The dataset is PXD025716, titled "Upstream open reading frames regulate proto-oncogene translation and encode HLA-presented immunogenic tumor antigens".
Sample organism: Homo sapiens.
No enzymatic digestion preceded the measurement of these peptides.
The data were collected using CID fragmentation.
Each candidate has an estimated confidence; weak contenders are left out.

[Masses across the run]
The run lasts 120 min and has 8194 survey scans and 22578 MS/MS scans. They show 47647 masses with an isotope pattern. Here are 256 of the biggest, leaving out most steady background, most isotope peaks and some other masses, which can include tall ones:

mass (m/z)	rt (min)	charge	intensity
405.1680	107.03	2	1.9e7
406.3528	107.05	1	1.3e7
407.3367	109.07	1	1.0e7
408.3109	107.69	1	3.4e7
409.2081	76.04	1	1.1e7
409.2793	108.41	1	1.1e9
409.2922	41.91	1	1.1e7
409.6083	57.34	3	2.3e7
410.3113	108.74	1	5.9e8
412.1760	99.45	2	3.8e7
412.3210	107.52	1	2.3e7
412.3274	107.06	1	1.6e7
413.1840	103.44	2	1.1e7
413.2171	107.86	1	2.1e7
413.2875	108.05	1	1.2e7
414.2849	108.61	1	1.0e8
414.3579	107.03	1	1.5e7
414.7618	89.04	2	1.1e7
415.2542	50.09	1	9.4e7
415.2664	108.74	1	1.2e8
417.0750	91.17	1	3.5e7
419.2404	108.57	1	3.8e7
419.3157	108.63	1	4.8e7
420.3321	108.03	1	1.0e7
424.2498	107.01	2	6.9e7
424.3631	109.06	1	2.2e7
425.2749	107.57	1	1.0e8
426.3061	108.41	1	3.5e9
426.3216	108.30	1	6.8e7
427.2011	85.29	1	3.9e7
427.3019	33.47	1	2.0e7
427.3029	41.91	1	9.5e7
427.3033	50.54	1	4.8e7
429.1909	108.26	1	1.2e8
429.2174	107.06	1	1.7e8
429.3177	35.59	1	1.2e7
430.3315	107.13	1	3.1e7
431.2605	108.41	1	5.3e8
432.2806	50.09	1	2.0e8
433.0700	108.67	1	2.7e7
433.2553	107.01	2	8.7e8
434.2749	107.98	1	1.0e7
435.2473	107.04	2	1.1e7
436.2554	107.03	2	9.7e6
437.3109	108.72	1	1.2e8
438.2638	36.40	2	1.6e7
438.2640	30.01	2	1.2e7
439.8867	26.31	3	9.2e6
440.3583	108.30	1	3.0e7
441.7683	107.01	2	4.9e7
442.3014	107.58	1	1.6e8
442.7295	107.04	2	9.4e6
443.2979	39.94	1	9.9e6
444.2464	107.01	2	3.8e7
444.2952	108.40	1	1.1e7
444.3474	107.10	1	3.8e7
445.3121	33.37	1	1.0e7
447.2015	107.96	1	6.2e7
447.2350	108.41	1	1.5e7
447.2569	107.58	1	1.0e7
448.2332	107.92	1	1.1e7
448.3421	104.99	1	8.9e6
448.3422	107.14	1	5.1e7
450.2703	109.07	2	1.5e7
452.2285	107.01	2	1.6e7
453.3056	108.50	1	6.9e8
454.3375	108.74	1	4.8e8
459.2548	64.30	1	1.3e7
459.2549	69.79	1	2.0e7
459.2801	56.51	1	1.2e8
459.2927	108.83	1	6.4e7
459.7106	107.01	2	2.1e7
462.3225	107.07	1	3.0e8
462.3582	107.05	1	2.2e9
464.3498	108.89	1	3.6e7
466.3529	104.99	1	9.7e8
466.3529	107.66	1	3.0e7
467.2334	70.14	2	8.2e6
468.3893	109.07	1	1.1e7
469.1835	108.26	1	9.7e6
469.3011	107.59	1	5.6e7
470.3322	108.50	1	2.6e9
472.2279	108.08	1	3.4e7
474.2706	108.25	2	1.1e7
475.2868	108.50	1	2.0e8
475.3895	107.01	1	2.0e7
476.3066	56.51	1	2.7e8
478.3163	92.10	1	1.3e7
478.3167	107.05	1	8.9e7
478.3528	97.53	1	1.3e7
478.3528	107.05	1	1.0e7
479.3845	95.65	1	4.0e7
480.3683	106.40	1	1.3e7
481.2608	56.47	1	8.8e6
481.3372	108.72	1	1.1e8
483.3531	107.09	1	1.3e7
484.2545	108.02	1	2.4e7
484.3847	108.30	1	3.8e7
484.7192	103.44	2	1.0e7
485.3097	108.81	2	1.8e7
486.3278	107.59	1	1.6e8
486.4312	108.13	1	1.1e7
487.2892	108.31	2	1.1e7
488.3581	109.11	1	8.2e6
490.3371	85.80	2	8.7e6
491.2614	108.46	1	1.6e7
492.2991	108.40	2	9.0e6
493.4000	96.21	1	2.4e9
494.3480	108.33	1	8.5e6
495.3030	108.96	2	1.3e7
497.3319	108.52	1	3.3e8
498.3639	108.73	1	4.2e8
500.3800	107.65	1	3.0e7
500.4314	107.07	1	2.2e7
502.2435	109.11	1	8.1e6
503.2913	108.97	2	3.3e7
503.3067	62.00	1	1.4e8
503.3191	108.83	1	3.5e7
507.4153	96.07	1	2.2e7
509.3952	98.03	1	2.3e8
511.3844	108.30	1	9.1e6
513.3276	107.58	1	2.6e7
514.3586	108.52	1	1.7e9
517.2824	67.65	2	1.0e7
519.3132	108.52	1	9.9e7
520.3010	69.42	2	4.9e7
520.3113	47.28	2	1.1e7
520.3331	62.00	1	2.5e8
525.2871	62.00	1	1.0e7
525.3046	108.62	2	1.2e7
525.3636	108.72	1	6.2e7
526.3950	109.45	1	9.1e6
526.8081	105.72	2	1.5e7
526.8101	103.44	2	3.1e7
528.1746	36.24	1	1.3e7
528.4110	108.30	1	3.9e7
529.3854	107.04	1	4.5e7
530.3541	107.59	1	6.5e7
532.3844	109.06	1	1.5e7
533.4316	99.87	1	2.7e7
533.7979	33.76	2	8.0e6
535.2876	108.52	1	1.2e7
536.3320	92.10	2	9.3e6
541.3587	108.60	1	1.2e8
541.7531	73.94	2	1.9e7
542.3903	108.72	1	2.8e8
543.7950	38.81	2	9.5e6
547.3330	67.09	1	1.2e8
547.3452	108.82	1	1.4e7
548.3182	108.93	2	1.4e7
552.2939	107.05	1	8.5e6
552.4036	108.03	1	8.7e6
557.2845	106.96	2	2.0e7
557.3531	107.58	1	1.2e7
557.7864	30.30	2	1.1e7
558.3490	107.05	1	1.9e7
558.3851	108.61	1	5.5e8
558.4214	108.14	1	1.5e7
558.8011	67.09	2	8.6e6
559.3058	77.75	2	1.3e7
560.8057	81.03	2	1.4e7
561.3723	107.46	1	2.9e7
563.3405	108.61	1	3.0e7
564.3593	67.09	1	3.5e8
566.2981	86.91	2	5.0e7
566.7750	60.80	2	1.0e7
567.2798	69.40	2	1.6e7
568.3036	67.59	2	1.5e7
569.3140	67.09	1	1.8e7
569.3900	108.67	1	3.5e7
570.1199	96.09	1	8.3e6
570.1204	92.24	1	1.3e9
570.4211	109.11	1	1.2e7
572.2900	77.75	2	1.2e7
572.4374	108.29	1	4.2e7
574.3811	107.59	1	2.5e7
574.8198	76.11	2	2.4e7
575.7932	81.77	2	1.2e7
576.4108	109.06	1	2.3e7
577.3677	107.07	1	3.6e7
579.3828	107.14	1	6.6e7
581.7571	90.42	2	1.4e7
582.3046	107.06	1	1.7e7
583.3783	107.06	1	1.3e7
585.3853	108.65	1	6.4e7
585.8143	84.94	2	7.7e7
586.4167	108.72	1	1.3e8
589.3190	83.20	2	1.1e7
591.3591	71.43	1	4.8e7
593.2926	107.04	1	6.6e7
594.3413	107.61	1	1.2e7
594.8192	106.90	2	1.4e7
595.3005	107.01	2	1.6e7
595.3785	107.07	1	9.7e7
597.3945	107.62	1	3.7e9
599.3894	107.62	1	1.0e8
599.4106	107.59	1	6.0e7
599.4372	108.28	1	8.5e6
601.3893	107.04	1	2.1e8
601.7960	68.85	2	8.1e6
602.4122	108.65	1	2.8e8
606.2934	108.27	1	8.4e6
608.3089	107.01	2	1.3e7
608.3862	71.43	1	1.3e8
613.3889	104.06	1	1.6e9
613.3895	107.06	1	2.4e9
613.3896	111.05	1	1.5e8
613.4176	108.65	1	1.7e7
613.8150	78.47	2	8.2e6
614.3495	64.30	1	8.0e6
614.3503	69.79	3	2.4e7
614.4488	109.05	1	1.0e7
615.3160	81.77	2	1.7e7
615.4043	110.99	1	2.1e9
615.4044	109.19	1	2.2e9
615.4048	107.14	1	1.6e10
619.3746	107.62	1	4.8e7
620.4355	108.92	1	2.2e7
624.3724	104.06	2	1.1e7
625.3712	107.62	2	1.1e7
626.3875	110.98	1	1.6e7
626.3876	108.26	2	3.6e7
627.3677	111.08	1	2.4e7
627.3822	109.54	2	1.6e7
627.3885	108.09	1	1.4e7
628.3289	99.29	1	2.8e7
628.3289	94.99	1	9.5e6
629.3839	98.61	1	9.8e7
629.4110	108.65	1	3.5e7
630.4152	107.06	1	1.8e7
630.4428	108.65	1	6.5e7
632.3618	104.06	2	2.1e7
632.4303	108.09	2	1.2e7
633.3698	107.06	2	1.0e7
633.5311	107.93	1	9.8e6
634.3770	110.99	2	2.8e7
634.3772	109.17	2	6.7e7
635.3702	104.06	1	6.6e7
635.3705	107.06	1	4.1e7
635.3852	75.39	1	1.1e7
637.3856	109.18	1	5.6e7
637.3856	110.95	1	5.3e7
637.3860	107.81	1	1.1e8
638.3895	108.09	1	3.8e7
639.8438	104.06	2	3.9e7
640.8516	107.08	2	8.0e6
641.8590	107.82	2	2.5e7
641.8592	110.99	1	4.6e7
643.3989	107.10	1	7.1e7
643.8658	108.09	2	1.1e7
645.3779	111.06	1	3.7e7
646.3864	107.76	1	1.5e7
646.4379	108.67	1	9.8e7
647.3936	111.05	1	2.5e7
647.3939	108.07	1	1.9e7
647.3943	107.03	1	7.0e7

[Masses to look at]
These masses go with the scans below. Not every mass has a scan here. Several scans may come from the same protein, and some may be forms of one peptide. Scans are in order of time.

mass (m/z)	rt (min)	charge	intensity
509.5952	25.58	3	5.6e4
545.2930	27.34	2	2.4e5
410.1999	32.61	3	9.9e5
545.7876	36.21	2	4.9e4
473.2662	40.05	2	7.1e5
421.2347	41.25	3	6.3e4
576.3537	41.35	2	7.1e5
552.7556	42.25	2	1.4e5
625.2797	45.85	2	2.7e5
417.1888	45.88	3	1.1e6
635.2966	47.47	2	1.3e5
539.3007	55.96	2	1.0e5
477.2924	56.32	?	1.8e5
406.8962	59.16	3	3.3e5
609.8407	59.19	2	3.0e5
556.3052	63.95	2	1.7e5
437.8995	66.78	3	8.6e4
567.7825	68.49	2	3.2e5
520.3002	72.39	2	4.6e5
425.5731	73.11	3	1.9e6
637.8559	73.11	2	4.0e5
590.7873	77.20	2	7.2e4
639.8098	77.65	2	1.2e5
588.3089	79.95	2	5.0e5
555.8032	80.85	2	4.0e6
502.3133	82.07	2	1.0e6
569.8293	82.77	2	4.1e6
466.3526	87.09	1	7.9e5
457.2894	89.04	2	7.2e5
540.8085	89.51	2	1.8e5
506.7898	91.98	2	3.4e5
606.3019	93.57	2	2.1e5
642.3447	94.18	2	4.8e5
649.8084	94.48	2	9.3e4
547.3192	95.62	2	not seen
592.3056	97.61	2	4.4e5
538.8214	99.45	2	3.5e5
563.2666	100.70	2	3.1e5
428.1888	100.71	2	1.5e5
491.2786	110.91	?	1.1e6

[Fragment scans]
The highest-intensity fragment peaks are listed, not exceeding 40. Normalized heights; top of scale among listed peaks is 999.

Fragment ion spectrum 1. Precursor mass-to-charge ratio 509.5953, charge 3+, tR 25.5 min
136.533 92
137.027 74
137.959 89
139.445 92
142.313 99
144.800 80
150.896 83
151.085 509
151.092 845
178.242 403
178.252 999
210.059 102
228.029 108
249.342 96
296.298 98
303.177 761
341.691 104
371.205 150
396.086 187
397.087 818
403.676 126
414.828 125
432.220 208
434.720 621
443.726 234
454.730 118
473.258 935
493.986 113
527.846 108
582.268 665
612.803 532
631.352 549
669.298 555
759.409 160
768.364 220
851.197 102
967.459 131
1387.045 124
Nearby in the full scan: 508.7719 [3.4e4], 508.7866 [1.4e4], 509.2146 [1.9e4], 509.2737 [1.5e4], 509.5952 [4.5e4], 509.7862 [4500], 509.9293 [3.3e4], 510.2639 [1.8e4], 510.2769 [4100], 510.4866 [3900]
Peaks accounted for:
303.177: y2 +QR
432.220: y3 +E
631.352: y5 +AK
759.409: y6 +Q
473.258: y8^2+ +SV
582.268: b4
669.298: b5 +S
768.364: b6 +V
967.459: b8 +QA
612.803: b10^2+ +KE
371.205: y6-H2O^2+
Best match: RYFDSVQAKEQR
Confidence: 0.99
Protein: E3 ubiquitin-protein ligase UBR2 (UBR2, Q8IWV8)

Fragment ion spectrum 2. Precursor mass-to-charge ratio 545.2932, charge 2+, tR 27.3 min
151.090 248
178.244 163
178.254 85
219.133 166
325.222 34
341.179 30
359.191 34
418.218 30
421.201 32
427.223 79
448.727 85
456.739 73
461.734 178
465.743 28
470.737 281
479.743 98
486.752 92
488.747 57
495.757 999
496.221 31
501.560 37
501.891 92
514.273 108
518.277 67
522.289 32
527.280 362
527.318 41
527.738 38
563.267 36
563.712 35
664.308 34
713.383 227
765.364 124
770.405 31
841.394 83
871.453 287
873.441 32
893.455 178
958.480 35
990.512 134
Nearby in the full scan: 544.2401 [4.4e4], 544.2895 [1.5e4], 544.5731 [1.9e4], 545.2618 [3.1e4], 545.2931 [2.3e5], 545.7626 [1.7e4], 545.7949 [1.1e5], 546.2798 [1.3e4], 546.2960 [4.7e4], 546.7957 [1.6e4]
Peaks accounted for:
219.133: y2 +SL
563.267: y6
664.308: y7 +T
765.364: y8 +T
893.455: y9 +K
990.512: y10 +P
495.757: y10^2+
325.222: b3 +VPK
527.318: b5 +TT
713.383: b7 +GE
770.405: b8 +G
871.453: b9 +T
958.480: b10 +S
479.743: b10^2+
359.191: y4-H2O
486.752: y10-H2O^2+
427.223: b9-H2O^2+
470.737: b10-H2O^2+
Best match: VPKTTGEGTSL
Confidence: 0.99
Protein: DNA replication licensing factor MCM6 (MCM6, Q14566)

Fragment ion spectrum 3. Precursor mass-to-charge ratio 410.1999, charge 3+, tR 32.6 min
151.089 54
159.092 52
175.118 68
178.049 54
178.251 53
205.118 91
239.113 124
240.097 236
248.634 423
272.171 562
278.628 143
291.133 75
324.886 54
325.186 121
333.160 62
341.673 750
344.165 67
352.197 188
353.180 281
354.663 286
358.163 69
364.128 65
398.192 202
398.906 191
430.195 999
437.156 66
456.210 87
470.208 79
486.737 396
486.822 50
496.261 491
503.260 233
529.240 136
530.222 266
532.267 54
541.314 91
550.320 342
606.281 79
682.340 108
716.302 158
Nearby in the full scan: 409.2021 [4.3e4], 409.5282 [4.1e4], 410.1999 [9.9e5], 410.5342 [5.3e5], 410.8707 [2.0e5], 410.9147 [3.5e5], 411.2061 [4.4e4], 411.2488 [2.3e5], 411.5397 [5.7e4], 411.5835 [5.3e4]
Peaks accounted for:
239.113: b2-H2O
240.097: b2-NH3
352.197: b3-H2O
353.180: b3-NH3
Best match: QQIGSYFGSEI
Confidence: 0.60
Protein: Integrin alpha-11 (ITGA11, Q9UKX5), if the peptide is right

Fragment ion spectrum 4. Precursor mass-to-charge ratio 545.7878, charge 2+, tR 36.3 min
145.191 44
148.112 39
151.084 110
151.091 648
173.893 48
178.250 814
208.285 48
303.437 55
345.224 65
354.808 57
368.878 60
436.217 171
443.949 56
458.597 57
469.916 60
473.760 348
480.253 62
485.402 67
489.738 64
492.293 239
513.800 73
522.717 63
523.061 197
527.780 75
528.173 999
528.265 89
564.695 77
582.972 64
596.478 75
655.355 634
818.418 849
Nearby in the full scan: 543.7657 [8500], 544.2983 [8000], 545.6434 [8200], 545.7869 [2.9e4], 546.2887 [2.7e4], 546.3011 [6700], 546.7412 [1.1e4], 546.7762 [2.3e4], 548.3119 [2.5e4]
Peaks accounted for:
345.224: y3 +AVR
492.293: y4 +F
655.355: y5 +Y
818.418: y6 +Y
473.760: y7^2+ +K
436.217: b4
Best match: GSKYYFAVR
Confidence: 0.99
Protein: Activating transcription factor 7-interacting protein 1 (ATF7IP, Q6VMQ6)

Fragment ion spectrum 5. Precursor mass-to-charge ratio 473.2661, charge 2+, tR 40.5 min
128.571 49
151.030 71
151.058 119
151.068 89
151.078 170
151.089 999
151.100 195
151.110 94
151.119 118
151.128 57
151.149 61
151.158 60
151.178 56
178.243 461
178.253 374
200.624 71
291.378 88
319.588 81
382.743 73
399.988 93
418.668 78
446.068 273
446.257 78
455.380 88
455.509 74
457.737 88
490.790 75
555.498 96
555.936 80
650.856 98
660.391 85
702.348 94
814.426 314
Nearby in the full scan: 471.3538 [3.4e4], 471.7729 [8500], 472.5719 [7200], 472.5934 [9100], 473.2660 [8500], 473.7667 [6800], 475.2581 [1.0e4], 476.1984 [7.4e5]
Peaks accounted for:
446.257: y4
660.391: y6 +TL
814.426: b8
Best match: GVETLGKEL
Confidence: 0.55
Protein: Endonuclease 8-like 3 (NEIL3, Q8TAT5), if the peptide is right

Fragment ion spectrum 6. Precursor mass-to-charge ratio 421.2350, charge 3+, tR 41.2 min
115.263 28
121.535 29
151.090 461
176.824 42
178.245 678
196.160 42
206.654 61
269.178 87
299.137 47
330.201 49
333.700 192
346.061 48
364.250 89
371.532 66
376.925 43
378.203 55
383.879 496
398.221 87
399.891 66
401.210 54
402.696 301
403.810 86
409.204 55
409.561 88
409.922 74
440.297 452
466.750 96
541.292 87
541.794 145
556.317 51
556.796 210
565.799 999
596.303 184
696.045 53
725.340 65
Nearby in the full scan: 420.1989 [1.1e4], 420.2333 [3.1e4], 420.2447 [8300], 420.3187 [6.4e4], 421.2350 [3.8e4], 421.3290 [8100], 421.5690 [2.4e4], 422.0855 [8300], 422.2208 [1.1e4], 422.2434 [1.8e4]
Peaks accounted for:
330.201: y3 +PTL
596.303: y5 +EH
725.340: y6 +E
440.297: b4
269.178: b5^2+ +P
333.700: b6^2+ +E
398.221: b7^2+ +E
466.750: b8^2+ +H
565.799: b10^2+ +PT
402.696: y7-H2O^2+
556.796: b10-H2O^2+
Best match: LRVAPEEHPTL
Confidence: 0.99
Protein: Actin, alpha skeletal muscle (ACTA1, P68133) (or a close relative)

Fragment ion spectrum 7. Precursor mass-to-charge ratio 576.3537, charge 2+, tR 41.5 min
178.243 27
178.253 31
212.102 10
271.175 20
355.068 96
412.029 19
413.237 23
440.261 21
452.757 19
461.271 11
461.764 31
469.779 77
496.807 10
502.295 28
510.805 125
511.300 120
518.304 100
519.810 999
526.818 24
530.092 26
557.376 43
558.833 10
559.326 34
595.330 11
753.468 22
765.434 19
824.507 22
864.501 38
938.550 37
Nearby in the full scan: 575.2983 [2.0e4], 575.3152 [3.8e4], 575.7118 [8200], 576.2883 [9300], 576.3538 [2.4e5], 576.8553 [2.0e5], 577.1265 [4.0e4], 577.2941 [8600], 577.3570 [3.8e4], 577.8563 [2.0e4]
Peaks accounted for:
557.376: y5
526.818: y10^2+
595.330: b6
765.434: b8 +GL
864.501: b9 +V
510.805: b10^2+ +R
271.175: y2-NH3
753.468: y7-NH3
824.507: y8-NH3
938.550: y9-NH3
469.779: y9-NH3^2+
518.304: y10-NH3^2+
502.295: b10-NH3^2+
Best match: VPNAGRGLVRL
Confidence: 0.90
Protein: DNA repair nuclease/redox regulator APEX1 (APEX1, P27695)

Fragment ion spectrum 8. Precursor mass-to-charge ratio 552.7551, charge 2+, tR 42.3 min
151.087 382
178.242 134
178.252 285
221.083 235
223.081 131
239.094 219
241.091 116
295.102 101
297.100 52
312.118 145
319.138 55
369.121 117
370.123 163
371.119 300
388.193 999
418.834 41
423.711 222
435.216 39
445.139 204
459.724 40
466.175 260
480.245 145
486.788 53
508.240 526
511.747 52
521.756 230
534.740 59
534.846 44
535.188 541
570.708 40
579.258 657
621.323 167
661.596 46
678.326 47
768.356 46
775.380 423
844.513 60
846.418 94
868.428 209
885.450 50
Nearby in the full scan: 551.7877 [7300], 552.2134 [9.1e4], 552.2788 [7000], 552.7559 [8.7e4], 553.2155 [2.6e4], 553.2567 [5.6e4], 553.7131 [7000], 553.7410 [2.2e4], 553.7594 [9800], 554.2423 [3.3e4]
Peaks accounted for:
319.138: y2 +HY
466.175: y3 +M[+15.9949]
579.258: y4 +L
678.326: y5 +V
775.380: y6 +P
388.193: y6^2+
846.418: y7 +A
423.711: y7^2+
312.118: b3-H2O
508.240: b5-H2O
621.323: b6-H2O
768.356: b7-H2O
Best match: EEAPVLM[+15.9949]HY
Confidence: 0.99
Protein: Prostaglandin G/H synthase 1 (PTGS1, P23219)

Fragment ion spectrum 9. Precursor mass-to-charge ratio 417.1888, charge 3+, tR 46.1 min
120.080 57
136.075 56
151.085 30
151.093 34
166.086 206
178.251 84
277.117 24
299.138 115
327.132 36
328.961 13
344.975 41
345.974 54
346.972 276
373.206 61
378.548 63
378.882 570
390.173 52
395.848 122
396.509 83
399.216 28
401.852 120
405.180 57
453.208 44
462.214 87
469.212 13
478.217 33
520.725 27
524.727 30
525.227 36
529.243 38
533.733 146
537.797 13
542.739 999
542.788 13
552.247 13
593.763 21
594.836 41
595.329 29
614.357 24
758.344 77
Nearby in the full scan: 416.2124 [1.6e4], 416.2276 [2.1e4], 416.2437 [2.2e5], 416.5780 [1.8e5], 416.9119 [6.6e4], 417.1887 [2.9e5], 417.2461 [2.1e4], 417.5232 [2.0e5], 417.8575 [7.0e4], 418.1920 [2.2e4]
Peaks accounted for:
166.086: y1 +F
462.214: y7^2+
327.132: b2 +YY
478.217: b7^2+
542.739: b8^2+ +E
277.117: y2-H2O
525.227: y4-H2O
453.208: y7-H2O^2+
552.247: b4-H2O
469.212: b7-H2O^2+
533.733: b8-H2O^2+
299.138: a2
120.080: imm F
136.075: imm Y
Best match: YYDKHFTEF
Confidence: 0.90
Protein: V-type proton ATPase catalytic subunit A (ATP6V1A, P38606)

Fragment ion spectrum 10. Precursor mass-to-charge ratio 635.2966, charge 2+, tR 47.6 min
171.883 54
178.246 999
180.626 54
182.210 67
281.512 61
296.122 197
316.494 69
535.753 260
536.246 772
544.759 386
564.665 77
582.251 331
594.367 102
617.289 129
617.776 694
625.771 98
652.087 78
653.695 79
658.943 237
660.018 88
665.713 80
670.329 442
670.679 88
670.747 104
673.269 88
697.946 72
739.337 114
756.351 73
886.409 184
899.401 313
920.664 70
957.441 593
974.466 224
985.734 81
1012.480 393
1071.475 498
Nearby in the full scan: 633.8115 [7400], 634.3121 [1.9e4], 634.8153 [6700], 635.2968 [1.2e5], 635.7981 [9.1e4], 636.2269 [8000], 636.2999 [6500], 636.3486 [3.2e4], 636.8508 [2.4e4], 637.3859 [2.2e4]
Peaks accounted for:
296.122: y2 +NY
670.329: y5 +RFA
899.401: y7 +ND
1012.480: y8 +L
974.466: b8
544.759: b9^2+ +N
582.251: b5-H2O
739.337: b6-NH3
886.409: b7-NH3
957.441: b8-NH3
1071.475: b9-NH3
535.753: b9-H2O^2+
536.246: b9-NH3^2+
Best match: QELNDRFANY
Confidence: 0.99
Protein: Vimentin (VIM, P08670) (or a close relative)

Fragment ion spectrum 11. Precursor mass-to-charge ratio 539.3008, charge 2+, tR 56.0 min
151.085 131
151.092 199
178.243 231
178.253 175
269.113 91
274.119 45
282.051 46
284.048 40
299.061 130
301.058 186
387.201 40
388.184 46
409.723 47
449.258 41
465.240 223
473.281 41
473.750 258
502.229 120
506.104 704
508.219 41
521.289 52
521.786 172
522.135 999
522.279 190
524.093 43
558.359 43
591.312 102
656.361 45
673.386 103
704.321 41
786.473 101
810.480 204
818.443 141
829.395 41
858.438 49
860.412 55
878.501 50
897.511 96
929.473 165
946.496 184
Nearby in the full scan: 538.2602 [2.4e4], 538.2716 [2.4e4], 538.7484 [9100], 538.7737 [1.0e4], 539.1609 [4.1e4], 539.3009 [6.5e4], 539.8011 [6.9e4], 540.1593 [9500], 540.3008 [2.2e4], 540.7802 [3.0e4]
Peaks accounted for:
558.359: y5
673.386: y6 +D
786.473: y7 +I
946.496: b8
473.750: b8^2+
656.361: y6-NH3
274.119: b2-H2O
387.201: b3-H2O
388.184: b3-NH3
502.229: b4-H2O
858.438: b7-NH3
929.473: b8-NH3
465.240: b8-NH3^2+
Best match: QYIDKLNAL
Confidence: 0.99
Protein: Protein Daple (CCDC88C, Q9P219)

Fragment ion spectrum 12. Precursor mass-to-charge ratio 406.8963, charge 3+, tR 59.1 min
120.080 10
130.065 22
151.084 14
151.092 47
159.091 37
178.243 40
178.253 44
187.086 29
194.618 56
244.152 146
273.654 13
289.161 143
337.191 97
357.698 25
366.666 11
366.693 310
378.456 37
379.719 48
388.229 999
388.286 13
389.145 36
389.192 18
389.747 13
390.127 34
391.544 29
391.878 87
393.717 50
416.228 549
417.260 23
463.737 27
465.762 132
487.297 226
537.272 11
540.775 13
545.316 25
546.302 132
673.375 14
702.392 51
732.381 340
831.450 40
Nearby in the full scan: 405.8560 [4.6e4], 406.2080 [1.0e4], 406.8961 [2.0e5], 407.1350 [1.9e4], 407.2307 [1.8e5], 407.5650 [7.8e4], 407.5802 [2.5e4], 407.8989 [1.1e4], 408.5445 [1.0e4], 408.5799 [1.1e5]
Peaks accounted for:
289.161: y2 +NR
388.229: y3 +V
194.618: y3^2+
487.297: y4 +V
244.152: y4^2+
673.375: y5 +W
337.191: y5^2+
417.260: b3 +RLF
546.302: b4 +E
273.654: b4^2+
732.381: b5 +W
366.693: b5^2+
831.450: b6 +V
416.228: b6^2+
465.762: b7^2+ +V
120.080: imm F
159.091: imm W
Best match: RLFEWVVNR
Confidence: 0.99
Protein: Unconventional myosin-Ig (MYO1G, B0I1T2)

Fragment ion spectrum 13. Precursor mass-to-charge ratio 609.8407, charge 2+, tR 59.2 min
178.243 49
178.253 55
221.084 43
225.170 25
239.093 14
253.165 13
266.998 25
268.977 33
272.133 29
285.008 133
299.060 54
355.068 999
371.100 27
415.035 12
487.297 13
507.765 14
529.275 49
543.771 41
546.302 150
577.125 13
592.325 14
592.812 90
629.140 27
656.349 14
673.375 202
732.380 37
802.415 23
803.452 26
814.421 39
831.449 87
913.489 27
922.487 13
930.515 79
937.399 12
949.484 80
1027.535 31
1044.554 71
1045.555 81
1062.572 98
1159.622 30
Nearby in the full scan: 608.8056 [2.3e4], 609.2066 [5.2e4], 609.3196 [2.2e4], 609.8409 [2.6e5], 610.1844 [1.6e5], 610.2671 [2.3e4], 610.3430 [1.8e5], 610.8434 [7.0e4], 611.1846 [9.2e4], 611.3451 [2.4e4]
Same neutral mass as scan 12, in a different charge state and at about the same time. The peaks in common include that scan's b4, b5, b6, y4 and y5.
Peaks accounted for:
487.297: y4
673.375: y5 +W
802.415: y6 +E
949.484: y7 +F
1062.572: y8 +L
546.302: b4
732.380: b5 +W
831.449: b6 +V
930.515: b7 +V
1044.554: b8 +N
272.133: y2-NH3
656.349: y5-NH3
253.165: b2-NH3
529.275: b4-NH3
814.421: b6-NH3
913.489: b7-NH3
1027.535: b8-NH3
803.452: a6
1045.555: b8 isotope
Best match: RLFEWVVNR
Confidence: 0.99
Protein: Unconventional myosin-Ig (MYO1G, B0I1T2)

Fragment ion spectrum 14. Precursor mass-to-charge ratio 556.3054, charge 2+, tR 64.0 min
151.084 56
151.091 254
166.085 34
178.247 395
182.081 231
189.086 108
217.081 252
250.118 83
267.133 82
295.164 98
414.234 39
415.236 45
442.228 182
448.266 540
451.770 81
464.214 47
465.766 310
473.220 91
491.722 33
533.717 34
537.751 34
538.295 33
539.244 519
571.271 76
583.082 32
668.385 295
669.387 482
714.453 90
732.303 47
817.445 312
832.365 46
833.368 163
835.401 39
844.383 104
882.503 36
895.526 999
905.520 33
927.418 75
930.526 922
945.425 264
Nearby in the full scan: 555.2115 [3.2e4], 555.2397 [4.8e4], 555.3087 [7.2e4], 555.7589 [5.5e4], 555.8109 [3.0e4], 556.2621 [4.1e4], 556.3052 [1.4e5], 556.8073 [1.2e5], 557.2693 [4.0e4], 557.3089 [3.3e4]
Peaks accounted for:
182.081: y1 +Y
295.164: y2 +L
895.526: y7
448.266: y7^2+
217.081: b2 +SE
442.228: b4 +PK
817.445: b7 +VYL
930.526: b8 +L
465.766: b8^2+
189.086: a2
414.234: a4
714.453: int. PKVYLL
Best match: SEPKVYLLY
Confidence: 0.99
Protein: Ubiquitin thioesterase OTUB1 (OTUB1, Q96FW1)

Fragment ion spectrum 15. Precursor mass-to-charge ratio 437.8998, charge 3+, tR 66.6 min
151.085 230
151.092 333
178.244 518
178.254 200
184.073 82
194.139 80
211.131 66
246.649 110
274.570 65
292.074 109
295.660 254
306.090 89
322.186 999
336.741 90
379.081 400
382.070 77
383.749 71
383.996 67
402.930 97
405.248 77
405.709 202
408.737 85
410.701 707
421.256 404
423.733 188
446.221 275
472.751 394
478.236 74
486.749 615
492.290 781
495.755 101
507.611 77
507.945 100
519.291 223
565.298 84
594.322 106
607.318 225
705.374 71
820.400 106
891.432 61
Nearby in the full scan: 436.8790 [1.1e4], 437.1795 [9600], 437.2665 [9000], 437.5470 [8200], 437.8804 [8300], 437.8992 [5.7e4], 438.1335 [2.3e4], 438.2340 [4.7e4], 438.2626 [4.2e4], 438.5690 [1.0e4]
Peaks accounted for:
322.186: y2 +FR
421.256: y3 +V
211.131: y3^2+
492.290: y4 +A
246.649: y4^2+
607.318: y5 +D
405.248: b3 +KYL
519.291: b4 +N
705.374: b5 +W
820.400: b6 +D
410.701: b6^2+
891.432: b7 +A
446.221: b7^2+
495.755: b8^2+ +V
486.749: b8-H2O^2+
Best match: KYLNWDAVFR
Confidence: 0.99
Protein: Serine-protein kinase ATM (ATM, Q13315)

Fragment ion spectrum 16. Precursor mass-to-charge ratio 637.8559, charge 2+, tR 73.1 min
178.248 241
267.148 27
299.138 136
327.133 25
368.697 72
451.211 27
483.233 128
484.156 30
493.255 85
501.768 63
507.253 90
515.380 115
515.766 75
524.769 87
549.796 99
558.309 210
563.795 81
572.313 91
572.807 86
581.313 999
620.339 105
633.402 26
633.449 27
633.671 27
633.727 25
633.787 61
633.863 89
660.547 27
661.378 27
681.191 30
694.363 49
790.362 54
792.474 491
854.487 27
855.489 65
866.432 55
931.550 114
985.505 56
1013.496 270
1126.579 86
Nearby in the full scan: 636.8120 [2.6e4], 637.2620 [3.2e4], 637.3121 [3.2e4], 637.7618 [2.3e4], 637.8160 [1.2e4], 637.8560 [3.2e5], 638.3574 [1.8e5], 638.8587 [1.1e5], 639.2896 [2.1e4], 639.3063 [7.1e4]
Peaks accounted for:
792.474: y6
327.133: b2 +YY
483.233: b3 +R
368.697: b5^2+ +PR
515.766: b7^2+ +FF
572.313: b8^2+ +L
931.550: y7-NH3
866.432: b6-NH3
1013.496: b7-NH3
507.253: b7-NH3^2+
1126.579: b8-NH3
563.795: b8-NH3^2+
299.138: a2
661.378: int. PRFFL
Best match: YYRPRFFLL
Confidence: 0.99
Protein: DNA (cytosine-5)-methyltransferase 1 (DNMT1, P26358)

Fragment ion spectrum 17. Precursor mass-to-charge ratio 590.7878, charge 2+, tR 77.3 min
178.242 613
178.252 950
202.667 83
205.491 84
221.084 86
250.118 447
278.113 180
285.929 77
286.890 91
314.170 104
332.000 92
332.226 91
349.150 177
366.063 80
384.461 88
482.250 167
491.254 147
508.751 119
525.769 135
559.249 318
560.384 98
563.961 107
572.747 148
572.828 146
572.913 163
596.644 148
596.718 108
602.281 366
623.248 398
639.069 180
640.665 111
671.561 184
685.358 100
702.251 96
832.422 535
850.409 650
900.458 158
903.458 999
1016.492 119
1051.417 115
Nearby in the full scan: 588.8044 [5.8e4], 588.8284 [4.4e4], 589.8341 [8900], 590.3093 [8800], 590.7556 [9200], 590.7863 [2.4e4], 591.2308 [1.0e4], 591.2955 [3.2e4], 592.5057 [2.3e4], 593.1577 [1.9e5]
Peaks accounted for:
685.358: y5
832.422: y6 +F
903.458: y7 +A
278.113: b2 +NY
349.150: b3 +A
900.458: b7
250.118: a2
Best match: NYAFKIYDF
Confidence: 0.99
Protein: Calcium and integrin-binding family member 2 (CIB2, O75838)

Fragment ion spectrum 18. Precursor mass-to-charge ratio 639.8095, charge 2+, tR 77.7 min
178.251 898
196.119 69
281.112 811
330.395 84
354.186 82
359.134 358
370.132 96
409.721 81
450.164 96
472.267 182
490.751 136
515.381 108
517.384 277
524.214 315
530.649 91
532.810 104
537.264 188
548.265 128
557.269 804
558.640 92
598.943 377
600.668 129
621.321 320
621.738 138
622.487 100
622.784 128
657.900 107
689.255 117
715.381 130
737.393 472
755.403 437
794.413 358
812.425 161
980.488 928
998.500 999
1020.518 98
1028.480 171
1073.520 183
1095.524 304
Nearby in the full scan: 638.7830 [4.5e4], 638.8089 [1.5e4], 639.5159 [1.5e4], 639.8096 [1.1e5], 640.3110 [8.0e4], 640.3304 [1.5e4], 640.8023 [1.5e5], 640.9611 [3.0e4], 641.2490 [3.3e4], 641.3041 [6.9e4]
Peaks accounted for:
281.112: y2 +DF
524.214: y4 +GW
1020.518: y8
755.403: b6
812.425: b7 +G
998.500: b8 +W
557.269: b9^2+ +D
737.393: b6-H2O
794.413: b7-H2O
980.488: b8-H2O
490.751: b8-H2O^2+
1095.524: b9-H2O
548.265: b9-H2O^2+
359.134: int. GWD
Best match: EELRNLGWDF
Confidence: 0.99
Protein: Histone-lysine N-methyltransferase SETD2 (SETD2, Q9BYW2)

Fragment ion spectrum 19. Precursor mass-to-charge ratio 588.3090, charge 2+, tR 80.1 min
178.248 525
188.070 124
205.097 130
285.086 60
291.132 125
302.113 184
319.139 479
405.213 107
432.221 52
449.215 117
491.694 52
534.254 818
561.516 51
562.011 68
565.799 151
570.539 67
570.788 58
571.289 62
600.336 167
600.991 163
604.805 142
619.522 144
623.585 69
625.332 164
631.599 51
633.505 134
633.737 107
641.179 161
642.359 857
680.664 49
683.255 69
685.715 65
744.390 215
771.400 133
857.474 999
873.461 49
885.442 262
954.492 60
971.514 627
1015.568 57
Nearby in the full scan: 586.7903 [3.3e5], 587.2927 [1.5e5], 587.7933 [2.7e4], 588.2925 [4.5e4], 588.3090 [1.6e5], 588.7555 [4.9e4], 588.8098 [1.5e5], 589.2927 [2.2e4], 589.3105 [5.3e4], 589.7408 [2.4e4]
Peaks accounted for:
205.097: y1 +W
319.139: y2 +N
432.221: y3 +L
642.359: y5 +PL
771.400: y6 +E
405.213: b3 +KEF
534.254: b4 +E
744.390: b6 +PL
857.474: b7 +L
971.514: b8 +N
302.113: y2-NH3
625.332: y5-NH3
954.492: b8-NH3
Best match: KEFEPLLNW
Confidence: 0.99
Protein: Endoplasmin (HSP90B1, P14625)

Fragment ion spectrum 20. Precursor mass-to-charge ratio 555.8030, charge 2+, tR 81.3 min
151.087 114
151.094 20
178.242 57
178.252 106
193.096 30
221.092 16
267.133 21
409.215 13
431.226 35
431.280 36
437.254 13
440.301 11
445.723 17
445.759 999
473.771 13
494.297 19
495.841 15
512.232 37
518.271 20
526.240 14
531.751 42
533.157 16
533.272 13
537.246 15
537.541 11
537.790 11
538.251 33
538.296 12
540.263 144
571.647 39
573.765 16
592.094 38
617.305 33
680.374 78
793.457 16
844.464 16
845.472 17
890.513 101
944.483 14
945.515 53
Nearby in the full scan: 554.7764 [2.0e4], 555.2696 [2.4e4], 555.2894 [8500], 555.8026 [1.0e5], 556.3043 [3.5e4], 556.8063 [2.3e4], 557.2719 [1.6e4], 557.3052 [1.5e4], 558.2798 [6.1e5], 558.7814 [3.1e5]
Peaks accounted for:
267.133: y2 +TF
494.297: y4 +KV
680.374: y5 +W
793.457: y6 +L
890.513: y7 +P
445.759: y7^2+
221.092: b2 +GY
431.226: b4 +PL
617.305: b5 +W
844.464: b7 +KV
945.515: b8 +T
193.096: a2
845.472: b7 isotope
Best match: GYPLWKVTF
Confidence: 0.99
Protein: Purine nucleoside phosphorylase (PNP, P00491)

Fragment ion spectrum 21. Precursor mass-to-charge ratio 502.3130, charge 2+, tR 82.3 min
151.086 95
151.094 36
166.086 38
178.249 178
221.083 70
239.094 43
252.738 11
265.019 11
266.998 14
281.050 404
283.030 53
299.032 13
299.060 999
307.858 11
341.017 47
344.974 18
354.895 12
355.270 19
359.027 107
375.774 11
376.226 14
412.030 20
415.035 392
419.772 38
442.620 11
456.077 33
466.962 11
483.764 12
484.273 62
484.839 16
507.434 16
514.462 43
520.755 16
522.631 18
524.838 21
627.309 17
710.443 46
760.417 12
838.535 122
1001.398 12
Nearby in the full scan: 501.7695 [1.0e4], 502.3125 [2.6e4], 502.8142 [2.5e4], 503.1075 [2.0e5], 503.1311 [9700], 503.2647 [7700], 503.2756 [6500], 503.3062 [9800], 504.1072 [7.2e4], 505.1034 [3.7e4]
Peaks accounted for:
166.086: y1 +F
484.273: b5
710.443: b7 +IL
838.535: b8 +K
419.772: b8^2+
Best match: AELAVILKF
Confidence: 0.50
Also possible: IVPSSIIKF 0.10
Different peptides fit this precursor.
Protein: Nuclear mitotic apparatus protein 1 (NUMA1, Q14980), if the peptide is right

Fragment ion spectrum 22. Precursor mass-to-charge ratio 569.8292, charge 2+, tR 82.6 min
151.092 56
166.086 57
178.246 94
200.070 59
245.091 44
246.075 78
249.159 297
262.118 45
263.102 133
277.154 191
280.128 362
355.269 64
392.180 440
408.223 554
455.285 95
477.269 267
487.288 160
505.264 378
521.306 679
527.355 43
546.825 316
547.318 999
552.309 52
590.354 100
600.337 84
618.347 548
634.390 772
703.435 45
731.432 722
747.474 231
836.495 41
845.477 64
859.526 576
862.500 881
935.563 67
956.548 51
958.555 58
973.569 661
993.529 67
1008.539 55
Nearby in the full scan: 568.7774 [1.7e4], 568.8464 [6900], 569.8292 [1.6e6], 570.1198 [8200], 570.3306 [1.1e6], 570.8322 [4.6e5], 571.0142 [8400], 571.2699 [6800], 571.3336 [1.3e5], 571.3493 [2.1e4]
Peaks accounted for:
166.086: y1 +F
280.128: y2 +N
408.223: y3 +K
521.306: y4 +L
634.390: y5 +I
747.474: y6 +I
862.500: y7 +D
277.154: b2 +LY
392.180: b3 +D
505.264: b4 +I
618.347: b5 +I
731.432: b6 +L
859.526: b7 +K
973.569: b8 +N
487.288: b8^2+
262.118: y2-H2O
263.102: y2-NH3
845.477: y7-NH3
1008.539: y8-NH3
600.337: b5-H2O
956.548: b8-NH3
249.159: a2
477.269: a4
590.354: a5
703.435: a6
355.269: int. ILK
455.285: int. DIIL
Best match: LYDIILKNF
Confidence: 0.99
Protein: Proteasome activator complex subunit 1 (PSME1, Q06323)

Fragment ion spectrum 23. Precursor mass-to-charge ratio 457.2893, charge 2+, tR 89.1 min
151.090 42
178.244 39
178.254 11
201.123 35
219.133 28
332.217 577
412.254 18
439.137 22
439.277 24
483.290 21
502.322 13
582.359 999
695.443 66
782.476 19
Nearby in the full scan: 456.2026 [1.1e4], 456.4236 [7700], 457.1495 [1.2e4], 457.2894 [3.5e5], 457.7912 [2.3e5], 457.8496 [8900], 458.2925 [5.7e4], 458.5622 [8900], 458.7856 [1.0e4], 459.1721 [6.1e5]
Peaks accounted for:
219.133: y2 +SL
332.217: y3 +L
502.322: y5 +AV
412.254: b4
483.290: b5 +A
582.359: b6 +V
695.443: b7 +L
782.476: b8 +S
201.123: y2-H2O
Best match: VAIQAVLSL
Confidence: 0.95
Protein: Actin, alpha skeletal muscle (ACTA1, P68133) (or a close relative)

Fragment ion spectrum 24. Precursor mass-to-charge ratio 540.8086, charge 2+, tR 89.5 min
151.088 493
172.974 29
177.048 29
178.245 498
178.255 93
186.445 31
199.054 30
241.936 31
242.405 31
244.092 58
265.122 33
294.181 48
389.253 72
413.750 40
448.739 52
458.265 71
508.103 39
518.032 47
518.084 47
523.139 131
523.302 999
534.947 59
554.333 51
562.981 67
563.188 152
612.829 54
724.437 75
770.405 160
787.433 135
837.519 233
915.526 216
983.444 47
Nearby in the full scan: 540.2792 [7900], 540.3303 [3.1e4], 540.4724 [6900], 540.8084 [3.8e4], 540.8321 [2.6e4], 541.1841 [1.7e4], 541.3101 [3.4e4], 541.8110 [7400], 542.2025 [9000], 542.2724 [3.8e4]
Peaks accounted for:
294.181: y2 +KF
554.333: y4 +FL
724.437: y6 +GL
837.519: y7 +L
244.092: b2 +NE
787.433: b7
915.526: b8 +K
458.265: b8^2+
389.253: y3-H2O
770.405: b7-NH3
Best match: NELGLFLKF
Confidence: 0.99
Protein: Islet cell autoantigen 1-like protein (ICA1L, Q8NDH6)

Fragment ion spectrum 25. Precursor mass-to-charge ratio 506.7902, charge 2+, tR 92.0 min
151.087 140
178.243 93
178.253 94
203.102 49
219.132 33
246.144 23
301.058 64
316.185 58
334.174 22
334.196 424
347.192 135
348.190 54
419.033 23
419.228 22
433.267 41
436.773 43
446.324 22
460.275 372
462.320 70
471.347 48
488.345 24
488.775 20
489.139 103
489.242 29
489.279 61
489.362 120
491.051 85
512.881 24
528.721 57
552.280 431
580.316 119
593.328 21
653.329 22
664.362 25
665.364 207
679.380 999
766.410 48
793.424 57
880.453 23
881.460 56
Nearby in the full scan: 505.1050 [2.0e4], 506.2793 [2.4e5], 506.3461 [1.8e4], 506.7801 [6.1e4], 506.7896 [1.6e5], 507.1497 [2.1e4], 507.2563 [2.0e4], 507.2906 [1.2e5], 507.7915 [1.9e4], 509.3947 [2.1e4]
Peaks accounted for:
334.196: y3 +TTL
433.267: y4 +V
334.174: b3 +AYV
580.316: b5 +VF
679.380: b6 +V
881.460: b8 +TT
316.185: y3-H2O
Best match: AYVVFVTTL
Confidence: 0.98
Protein: HEAT repeat-containing protein 5B (HEATR5B, Q9P2D3)
Another precursor seems to contribute: AYIGFIQSL (2+, m/z 506.28): y2 219.132, y3 347.192, b3 348.190, y4 460.275, b5 552.280, y6 664.362, b6 665.364, b7 793.424, b8 880.453

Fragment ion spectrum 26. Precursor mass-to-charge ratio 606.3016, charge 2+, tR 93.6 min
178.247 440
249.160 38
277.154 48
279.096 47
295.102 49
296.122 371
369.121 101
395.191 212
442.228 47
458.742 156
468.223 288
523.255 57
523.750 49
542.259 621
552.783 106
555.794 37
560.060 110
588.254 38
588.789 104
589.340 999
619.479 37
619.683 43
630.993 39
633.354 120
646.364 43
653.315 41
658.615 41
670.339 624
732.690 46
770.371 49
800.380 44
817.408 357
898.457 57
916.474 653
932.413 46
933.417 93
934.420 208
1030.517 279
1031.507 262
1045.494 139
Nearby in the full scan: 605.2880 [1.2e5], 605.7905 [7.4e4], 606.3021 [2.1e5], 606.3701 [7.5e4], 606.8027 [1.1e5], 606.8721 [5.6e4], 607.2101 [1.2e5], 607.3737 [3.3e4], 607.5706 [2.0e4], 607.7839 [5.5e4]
Peaks accounted for:
296.122: y2 +NY
395.191: y3 +V
542.259: y4 +F
770.371: y6 +DL
442.228: b4
670.339: b6 +DL
817.408: b7 +F
916.474: b8 +V
1030.517: b9 +N
279.096: y2-NH3
653.315: b6-NH3
800.380: b7-NH3
898.457: b8-H2O
Best match: QELADLFVNY
Confidence: 0.99
Protein: Glycine--tRNA ligase (GARS1, P41250)

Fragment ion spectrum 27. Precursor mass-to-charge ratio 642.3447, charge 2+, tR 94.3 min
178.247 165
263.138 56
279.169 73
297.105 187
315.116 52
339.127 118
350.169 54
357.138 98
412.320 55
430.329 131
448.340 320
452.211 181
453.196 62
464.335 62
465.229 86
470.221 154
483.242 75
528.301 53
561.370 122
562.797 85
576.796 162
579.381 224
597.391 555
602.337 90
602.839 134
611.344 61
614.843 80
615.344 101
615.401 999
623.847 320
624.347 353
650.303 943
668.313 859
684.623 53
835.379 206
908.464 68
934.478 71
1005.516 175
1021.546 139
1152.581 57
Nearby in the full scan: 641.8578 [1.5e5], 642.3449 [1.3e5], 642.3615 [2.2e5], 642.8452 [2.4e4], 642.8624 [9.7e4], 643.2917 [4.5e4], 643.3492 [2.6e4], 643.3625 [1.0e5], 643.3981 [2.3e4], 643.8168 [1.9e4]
Peaks accounted for:
279.169: y2 +FL
908.464: y6
1021.546: y7 +I
263.138: b2 +VY
1005.516: b7
1152.581: b8 +F
576.796: b8^2+
Best match: VYIYRYFFL
Confidence: 0.90
Protein: Integral membrane protein 2C (ITM2C, Q9NQX7)

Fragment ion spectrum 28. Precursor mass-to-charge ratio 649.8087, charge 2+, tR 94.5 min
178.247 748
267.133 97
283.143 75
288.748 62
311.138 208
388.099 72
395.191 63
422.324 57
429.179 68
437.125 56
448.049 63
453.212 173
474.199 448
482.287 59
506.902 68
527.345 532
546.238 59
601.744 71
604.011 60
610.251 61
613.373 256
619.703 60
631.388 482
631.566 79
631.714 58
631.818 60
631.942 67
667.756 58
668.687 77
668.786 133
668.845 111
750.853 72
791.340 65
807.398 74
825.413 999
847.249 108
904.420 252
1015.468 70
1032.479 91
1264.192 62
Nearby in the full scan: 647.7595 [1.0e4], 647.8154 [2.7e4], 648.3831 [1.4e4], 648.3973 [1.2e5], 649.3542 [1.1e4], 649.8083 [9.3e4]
Peaks accounted for:
267.133: y2 +TF
395.191: y3 +Q
825.413: y7
311.138: b2 +YF
474.199: b3 +Y
791.340: b6 +PYG
904.420: b7 +L
1032.479: b8 +Q
807.398: y7-H2O
283.143: a2
Best match: YFYPYGLQTF
Confidence: 0.99
Protein: SUN domain-containing protein 2 (SUN2, Q9UH99)

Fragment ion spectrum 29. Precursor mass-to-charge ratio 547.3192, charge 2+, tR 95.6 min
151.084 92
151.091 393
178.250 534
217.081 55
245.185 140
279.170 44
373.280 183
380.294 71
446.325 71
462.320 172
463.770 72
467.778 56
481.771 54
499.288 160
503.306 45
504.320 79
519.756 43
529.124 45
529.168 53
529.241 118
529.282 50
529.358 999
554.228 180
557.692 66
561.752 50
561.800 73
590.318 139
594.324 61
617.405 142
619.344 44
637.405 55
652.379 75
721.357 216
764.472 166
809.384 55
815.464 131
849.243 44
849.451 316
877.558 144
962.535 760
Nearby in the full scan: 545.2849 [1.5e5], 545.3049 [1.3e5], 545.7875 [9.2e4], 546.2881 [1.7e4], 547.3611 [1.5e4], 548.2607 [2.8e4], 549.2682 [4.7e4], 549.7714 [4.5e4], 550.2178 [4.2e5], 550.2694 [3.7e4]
Peaks accounted for:
245.185: y2 +LI
373.280: y3 +K
504.320: y4 +M
617.405: y5 +L
764.472: y6 +F
877.558: y7 +L
217.081: b2 +SE
590.318: b5 +LFL
721.357: b6 +M
849.451: b7 +K
962.535: b8 +L
481.771: b8^2+
Best match: SELFLMKLI
Confidence: 0.99
Protein: Fascin (FSCN1, Q16658)

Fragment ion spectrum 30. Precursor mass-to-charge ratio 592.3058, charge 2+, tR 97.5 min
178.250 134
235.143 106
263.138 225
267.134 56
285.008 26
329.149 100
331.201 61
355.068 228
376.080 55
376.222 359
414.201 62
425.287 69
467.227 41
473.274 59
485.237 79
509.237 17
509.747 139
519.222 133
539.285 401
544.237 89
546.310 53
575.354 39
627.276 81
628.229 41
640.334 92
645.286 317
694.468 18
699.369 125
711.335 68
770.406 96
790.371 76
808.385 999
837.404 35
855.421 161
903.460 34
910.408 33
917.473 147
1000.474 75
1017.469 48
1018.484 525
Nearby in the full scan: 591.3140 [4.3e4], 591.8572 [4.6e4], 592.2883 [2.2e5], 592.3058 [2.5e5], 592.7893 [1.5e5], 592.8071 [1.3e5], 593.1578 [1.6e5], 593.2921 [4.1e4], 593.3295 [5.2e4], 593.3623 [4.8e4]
Peaks accounted for:
267.134: y2 +TF
414.201: y3 +F
485.237: y4 +A
711.335: y6 +PE
808.385: y7 +P
263.138: b2 +VY
376.222: b3 +L
473.274: b4 +P
699.369: b6 +PE
770.406: b7 +A
917.473: b8 +F
467.227: y4-H2O
790.371: y7-H2O
903.460: y8-H2O
235.143: a2
Best match: VYLPPEAFTF
Confidence: 0.99
Protein: DNA (cytosine-5)-methyltransferase 1 (DNMT1, P26358)
Another precursor seems to contribute: IWDETPLYF (2+, m/z 592.29): y2 329.149, y4 539.285, b4 544.237, y5 640.334, b5 645.286, b7 855.421, b8 1018.484

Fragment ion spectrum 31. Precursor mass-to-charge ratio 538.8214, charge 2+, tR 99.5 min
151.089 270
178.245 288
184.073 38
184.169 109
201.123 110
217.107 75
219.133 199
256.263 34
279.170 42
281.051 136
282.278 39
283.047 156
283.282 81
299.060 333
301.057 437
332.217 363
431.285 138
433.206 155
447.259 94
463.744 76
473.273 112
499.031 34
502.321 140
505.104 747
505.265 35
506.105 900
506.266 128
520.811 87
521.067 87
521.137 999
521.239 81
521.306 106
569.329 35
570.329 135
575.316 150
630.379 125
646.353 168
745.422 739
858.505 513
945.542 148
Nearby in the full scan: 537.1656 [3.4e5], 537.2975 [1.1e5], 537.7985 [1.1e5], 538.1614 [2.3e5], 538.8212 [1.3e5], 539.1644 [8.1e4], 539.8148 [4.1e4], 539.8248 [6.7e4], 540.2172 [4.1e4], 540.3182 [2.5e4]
Relative to scan 23, the neutral mass is about 163.06 Da heavier. The peaks in common include scan 23's y2, y3 and y5. Shifted by that mass: scan 23's b4 to 575.316 (b5 here), b5 to 646.353 (b6 here), b6 to 745.422 (b7 here), b7 to 858.505 (b8 here), b8 to 945.542 (b9 here).
Peaks accounted for:
219.133: y2 +SL
332.217: y3 +L
431.285: y4 +V
502.321: y5 +A
630.379: y6 +Q
447.259: b4
575.316: b5 +Q
646.353: b6 +A
745.422: b7 +V
858.505: b8 +L
945.542: b9 +S
201.123: y2-H2O
Best match: YVAIQAVLSL
Confidence: 0.99
Protein: Actin, alpha skeletal muscle (ACTA1, P68133) (or a close relative)

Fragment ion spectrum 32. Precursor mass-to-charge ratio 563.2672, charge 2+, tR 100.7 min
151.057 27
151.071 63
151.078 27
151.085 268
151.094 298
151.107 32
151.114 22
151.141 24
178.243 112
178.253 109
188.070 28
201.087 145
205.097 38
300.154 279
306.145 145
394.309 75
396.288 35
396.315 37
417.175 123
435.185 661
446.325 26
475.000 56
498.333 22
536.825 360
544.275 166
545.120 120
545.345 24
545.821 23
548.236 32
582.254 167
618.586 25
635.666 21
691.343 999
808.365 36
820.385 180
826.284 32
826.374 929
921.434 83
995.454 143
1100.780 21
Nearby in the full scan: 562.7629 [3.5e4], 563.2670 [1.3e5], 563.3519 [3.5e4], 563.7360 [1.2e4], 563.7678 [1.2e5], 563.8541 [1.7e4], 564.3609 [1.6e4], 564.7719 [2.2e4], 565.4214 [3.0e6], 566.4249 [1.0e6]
Peaks accounted for:
205.097: y1 +W
306.145: y2 +T
435.185: y3 +E
582.254: y4 +F
826.374: y6 +PF
201.087: b2 +AE
300.154: b3 +V
544.275: b5 +PF
691.343: b6 +F
820.385: b7 +E
921.434: b8 +T
417.175: y3-H2O
808.365: y6-H2O
Best match: AEVPFFETW
Confidence: 0.99
Protein: Mediator of RNA polymerase II transcription subunit 24 (MED24, O75448)

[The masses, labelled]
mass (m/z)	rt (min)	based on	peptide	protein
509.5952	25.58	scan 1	RYFDSVQAKEQR	UBR2
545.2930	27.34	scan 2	VPKTTGEGTSL	MCM6
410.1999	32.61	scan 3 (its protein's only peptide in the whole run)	QQIGSYFGSEI (uncertain)	ITGA11, if the peptide is right (rests on one peptide)
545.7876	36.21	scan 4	GSKYYFAVR	ATF7IP
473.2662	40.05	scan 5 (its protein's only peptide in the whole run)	GVETLGKEL (uncertain)	NEIL3, if the peptide is right (rests on one peptide)
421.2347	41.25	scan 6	LRVAPEEHPTL	ACTA1 (or a close relative)
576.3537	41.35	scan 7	VPNAGRGLVRL	APEX1
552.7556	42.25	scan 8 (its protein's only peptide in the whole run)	EEAPVLM[+15.9949]HY	PTGS1 (rests on one peptide)
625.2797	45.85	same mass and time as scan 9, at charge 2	YYDKHFTEF	ATP6V1A
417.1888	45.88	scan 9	YYDKHFTEF	ATP6V1A
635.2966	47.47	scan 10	QELNDRFANY	VIM (or a close relative)
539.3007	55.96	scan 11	QYIDKLNAL	CCDC88C
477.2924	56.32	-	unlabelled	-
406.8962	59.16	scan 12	RLFEWVVNR	MYO1G
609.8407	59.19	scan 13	RLFEWVVNR	MYO1G
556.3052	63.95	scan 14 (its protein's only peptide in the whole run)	SEPKVYLLY	OTUB1 (rests on one peptide)
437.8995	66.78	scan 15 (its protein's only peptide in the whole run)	KYLNWDAVFR	ATM (rests on one peptide)
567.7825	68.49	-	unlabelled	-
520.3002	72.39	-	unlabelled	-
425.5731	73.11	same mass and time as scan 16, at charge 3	YYRPRFFLL	DNMT1
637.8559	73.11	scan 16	YYRPRFFLL	DNMT1
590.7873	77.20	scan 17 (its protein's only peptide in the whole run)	NYAFKIYDF	CIB2 (rests on one peptide)
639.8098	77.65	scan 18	EELRNLGWDF	SETD2
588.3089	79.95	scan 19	KEFEPLLNW	HSP90B1
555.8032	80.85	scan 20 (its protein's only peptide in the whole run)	GYPLWKVTF	PNP (rests on one peptide)
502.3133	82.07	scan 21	AELAVILKF (only a guess)	NUMA1, if the peptide is right
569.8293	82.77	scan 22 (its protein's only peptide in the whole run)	LYDIILKNF	PSME1 (rests on one peptide)
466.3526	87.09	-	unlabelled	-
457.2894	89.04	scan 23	VAIQAVLSL	ACTA1 (or a close relative)
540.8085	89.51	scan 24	NELGLFLKF	ICA1L
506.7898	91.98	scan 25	AYVVFVTTL	HEATR5B
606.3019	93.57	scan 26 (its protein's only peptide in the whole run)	QELADLFVNY	GARS1 (rests on one peptide)
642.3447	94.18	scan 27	VYIYRYFFL	ITM2C
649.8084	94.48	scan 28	YFYPYGLQTF	SUN2
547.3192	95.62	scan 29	SELFLMKLI	FSCN1
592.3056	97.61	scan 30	VYLPPEAFTF	DNMT1
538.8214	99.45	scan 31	YVAIQAVLSL	ACTA1 (or a close relative)
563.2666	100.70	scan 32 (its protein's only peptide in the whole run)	AEVPFFETW	MED24 (rests on one peptide)
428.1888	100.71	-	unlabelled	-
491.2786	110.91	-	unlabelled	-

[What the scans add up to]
- Scans 6, 23 and 31: 3 peptides of Actin, alpha skeletal muscle (ACTA1, P68133). These scans cover residues 96-106 and 135-144 of its 377 residues. Each could also come from a close relative.
- Scans 16 and 30: 2 peptides of DNA (cytosine-5)-methyltransferase 1 (DNMT1, P26358). These scans cover residues 939-948 and 1257-1265 of its 1616 residues.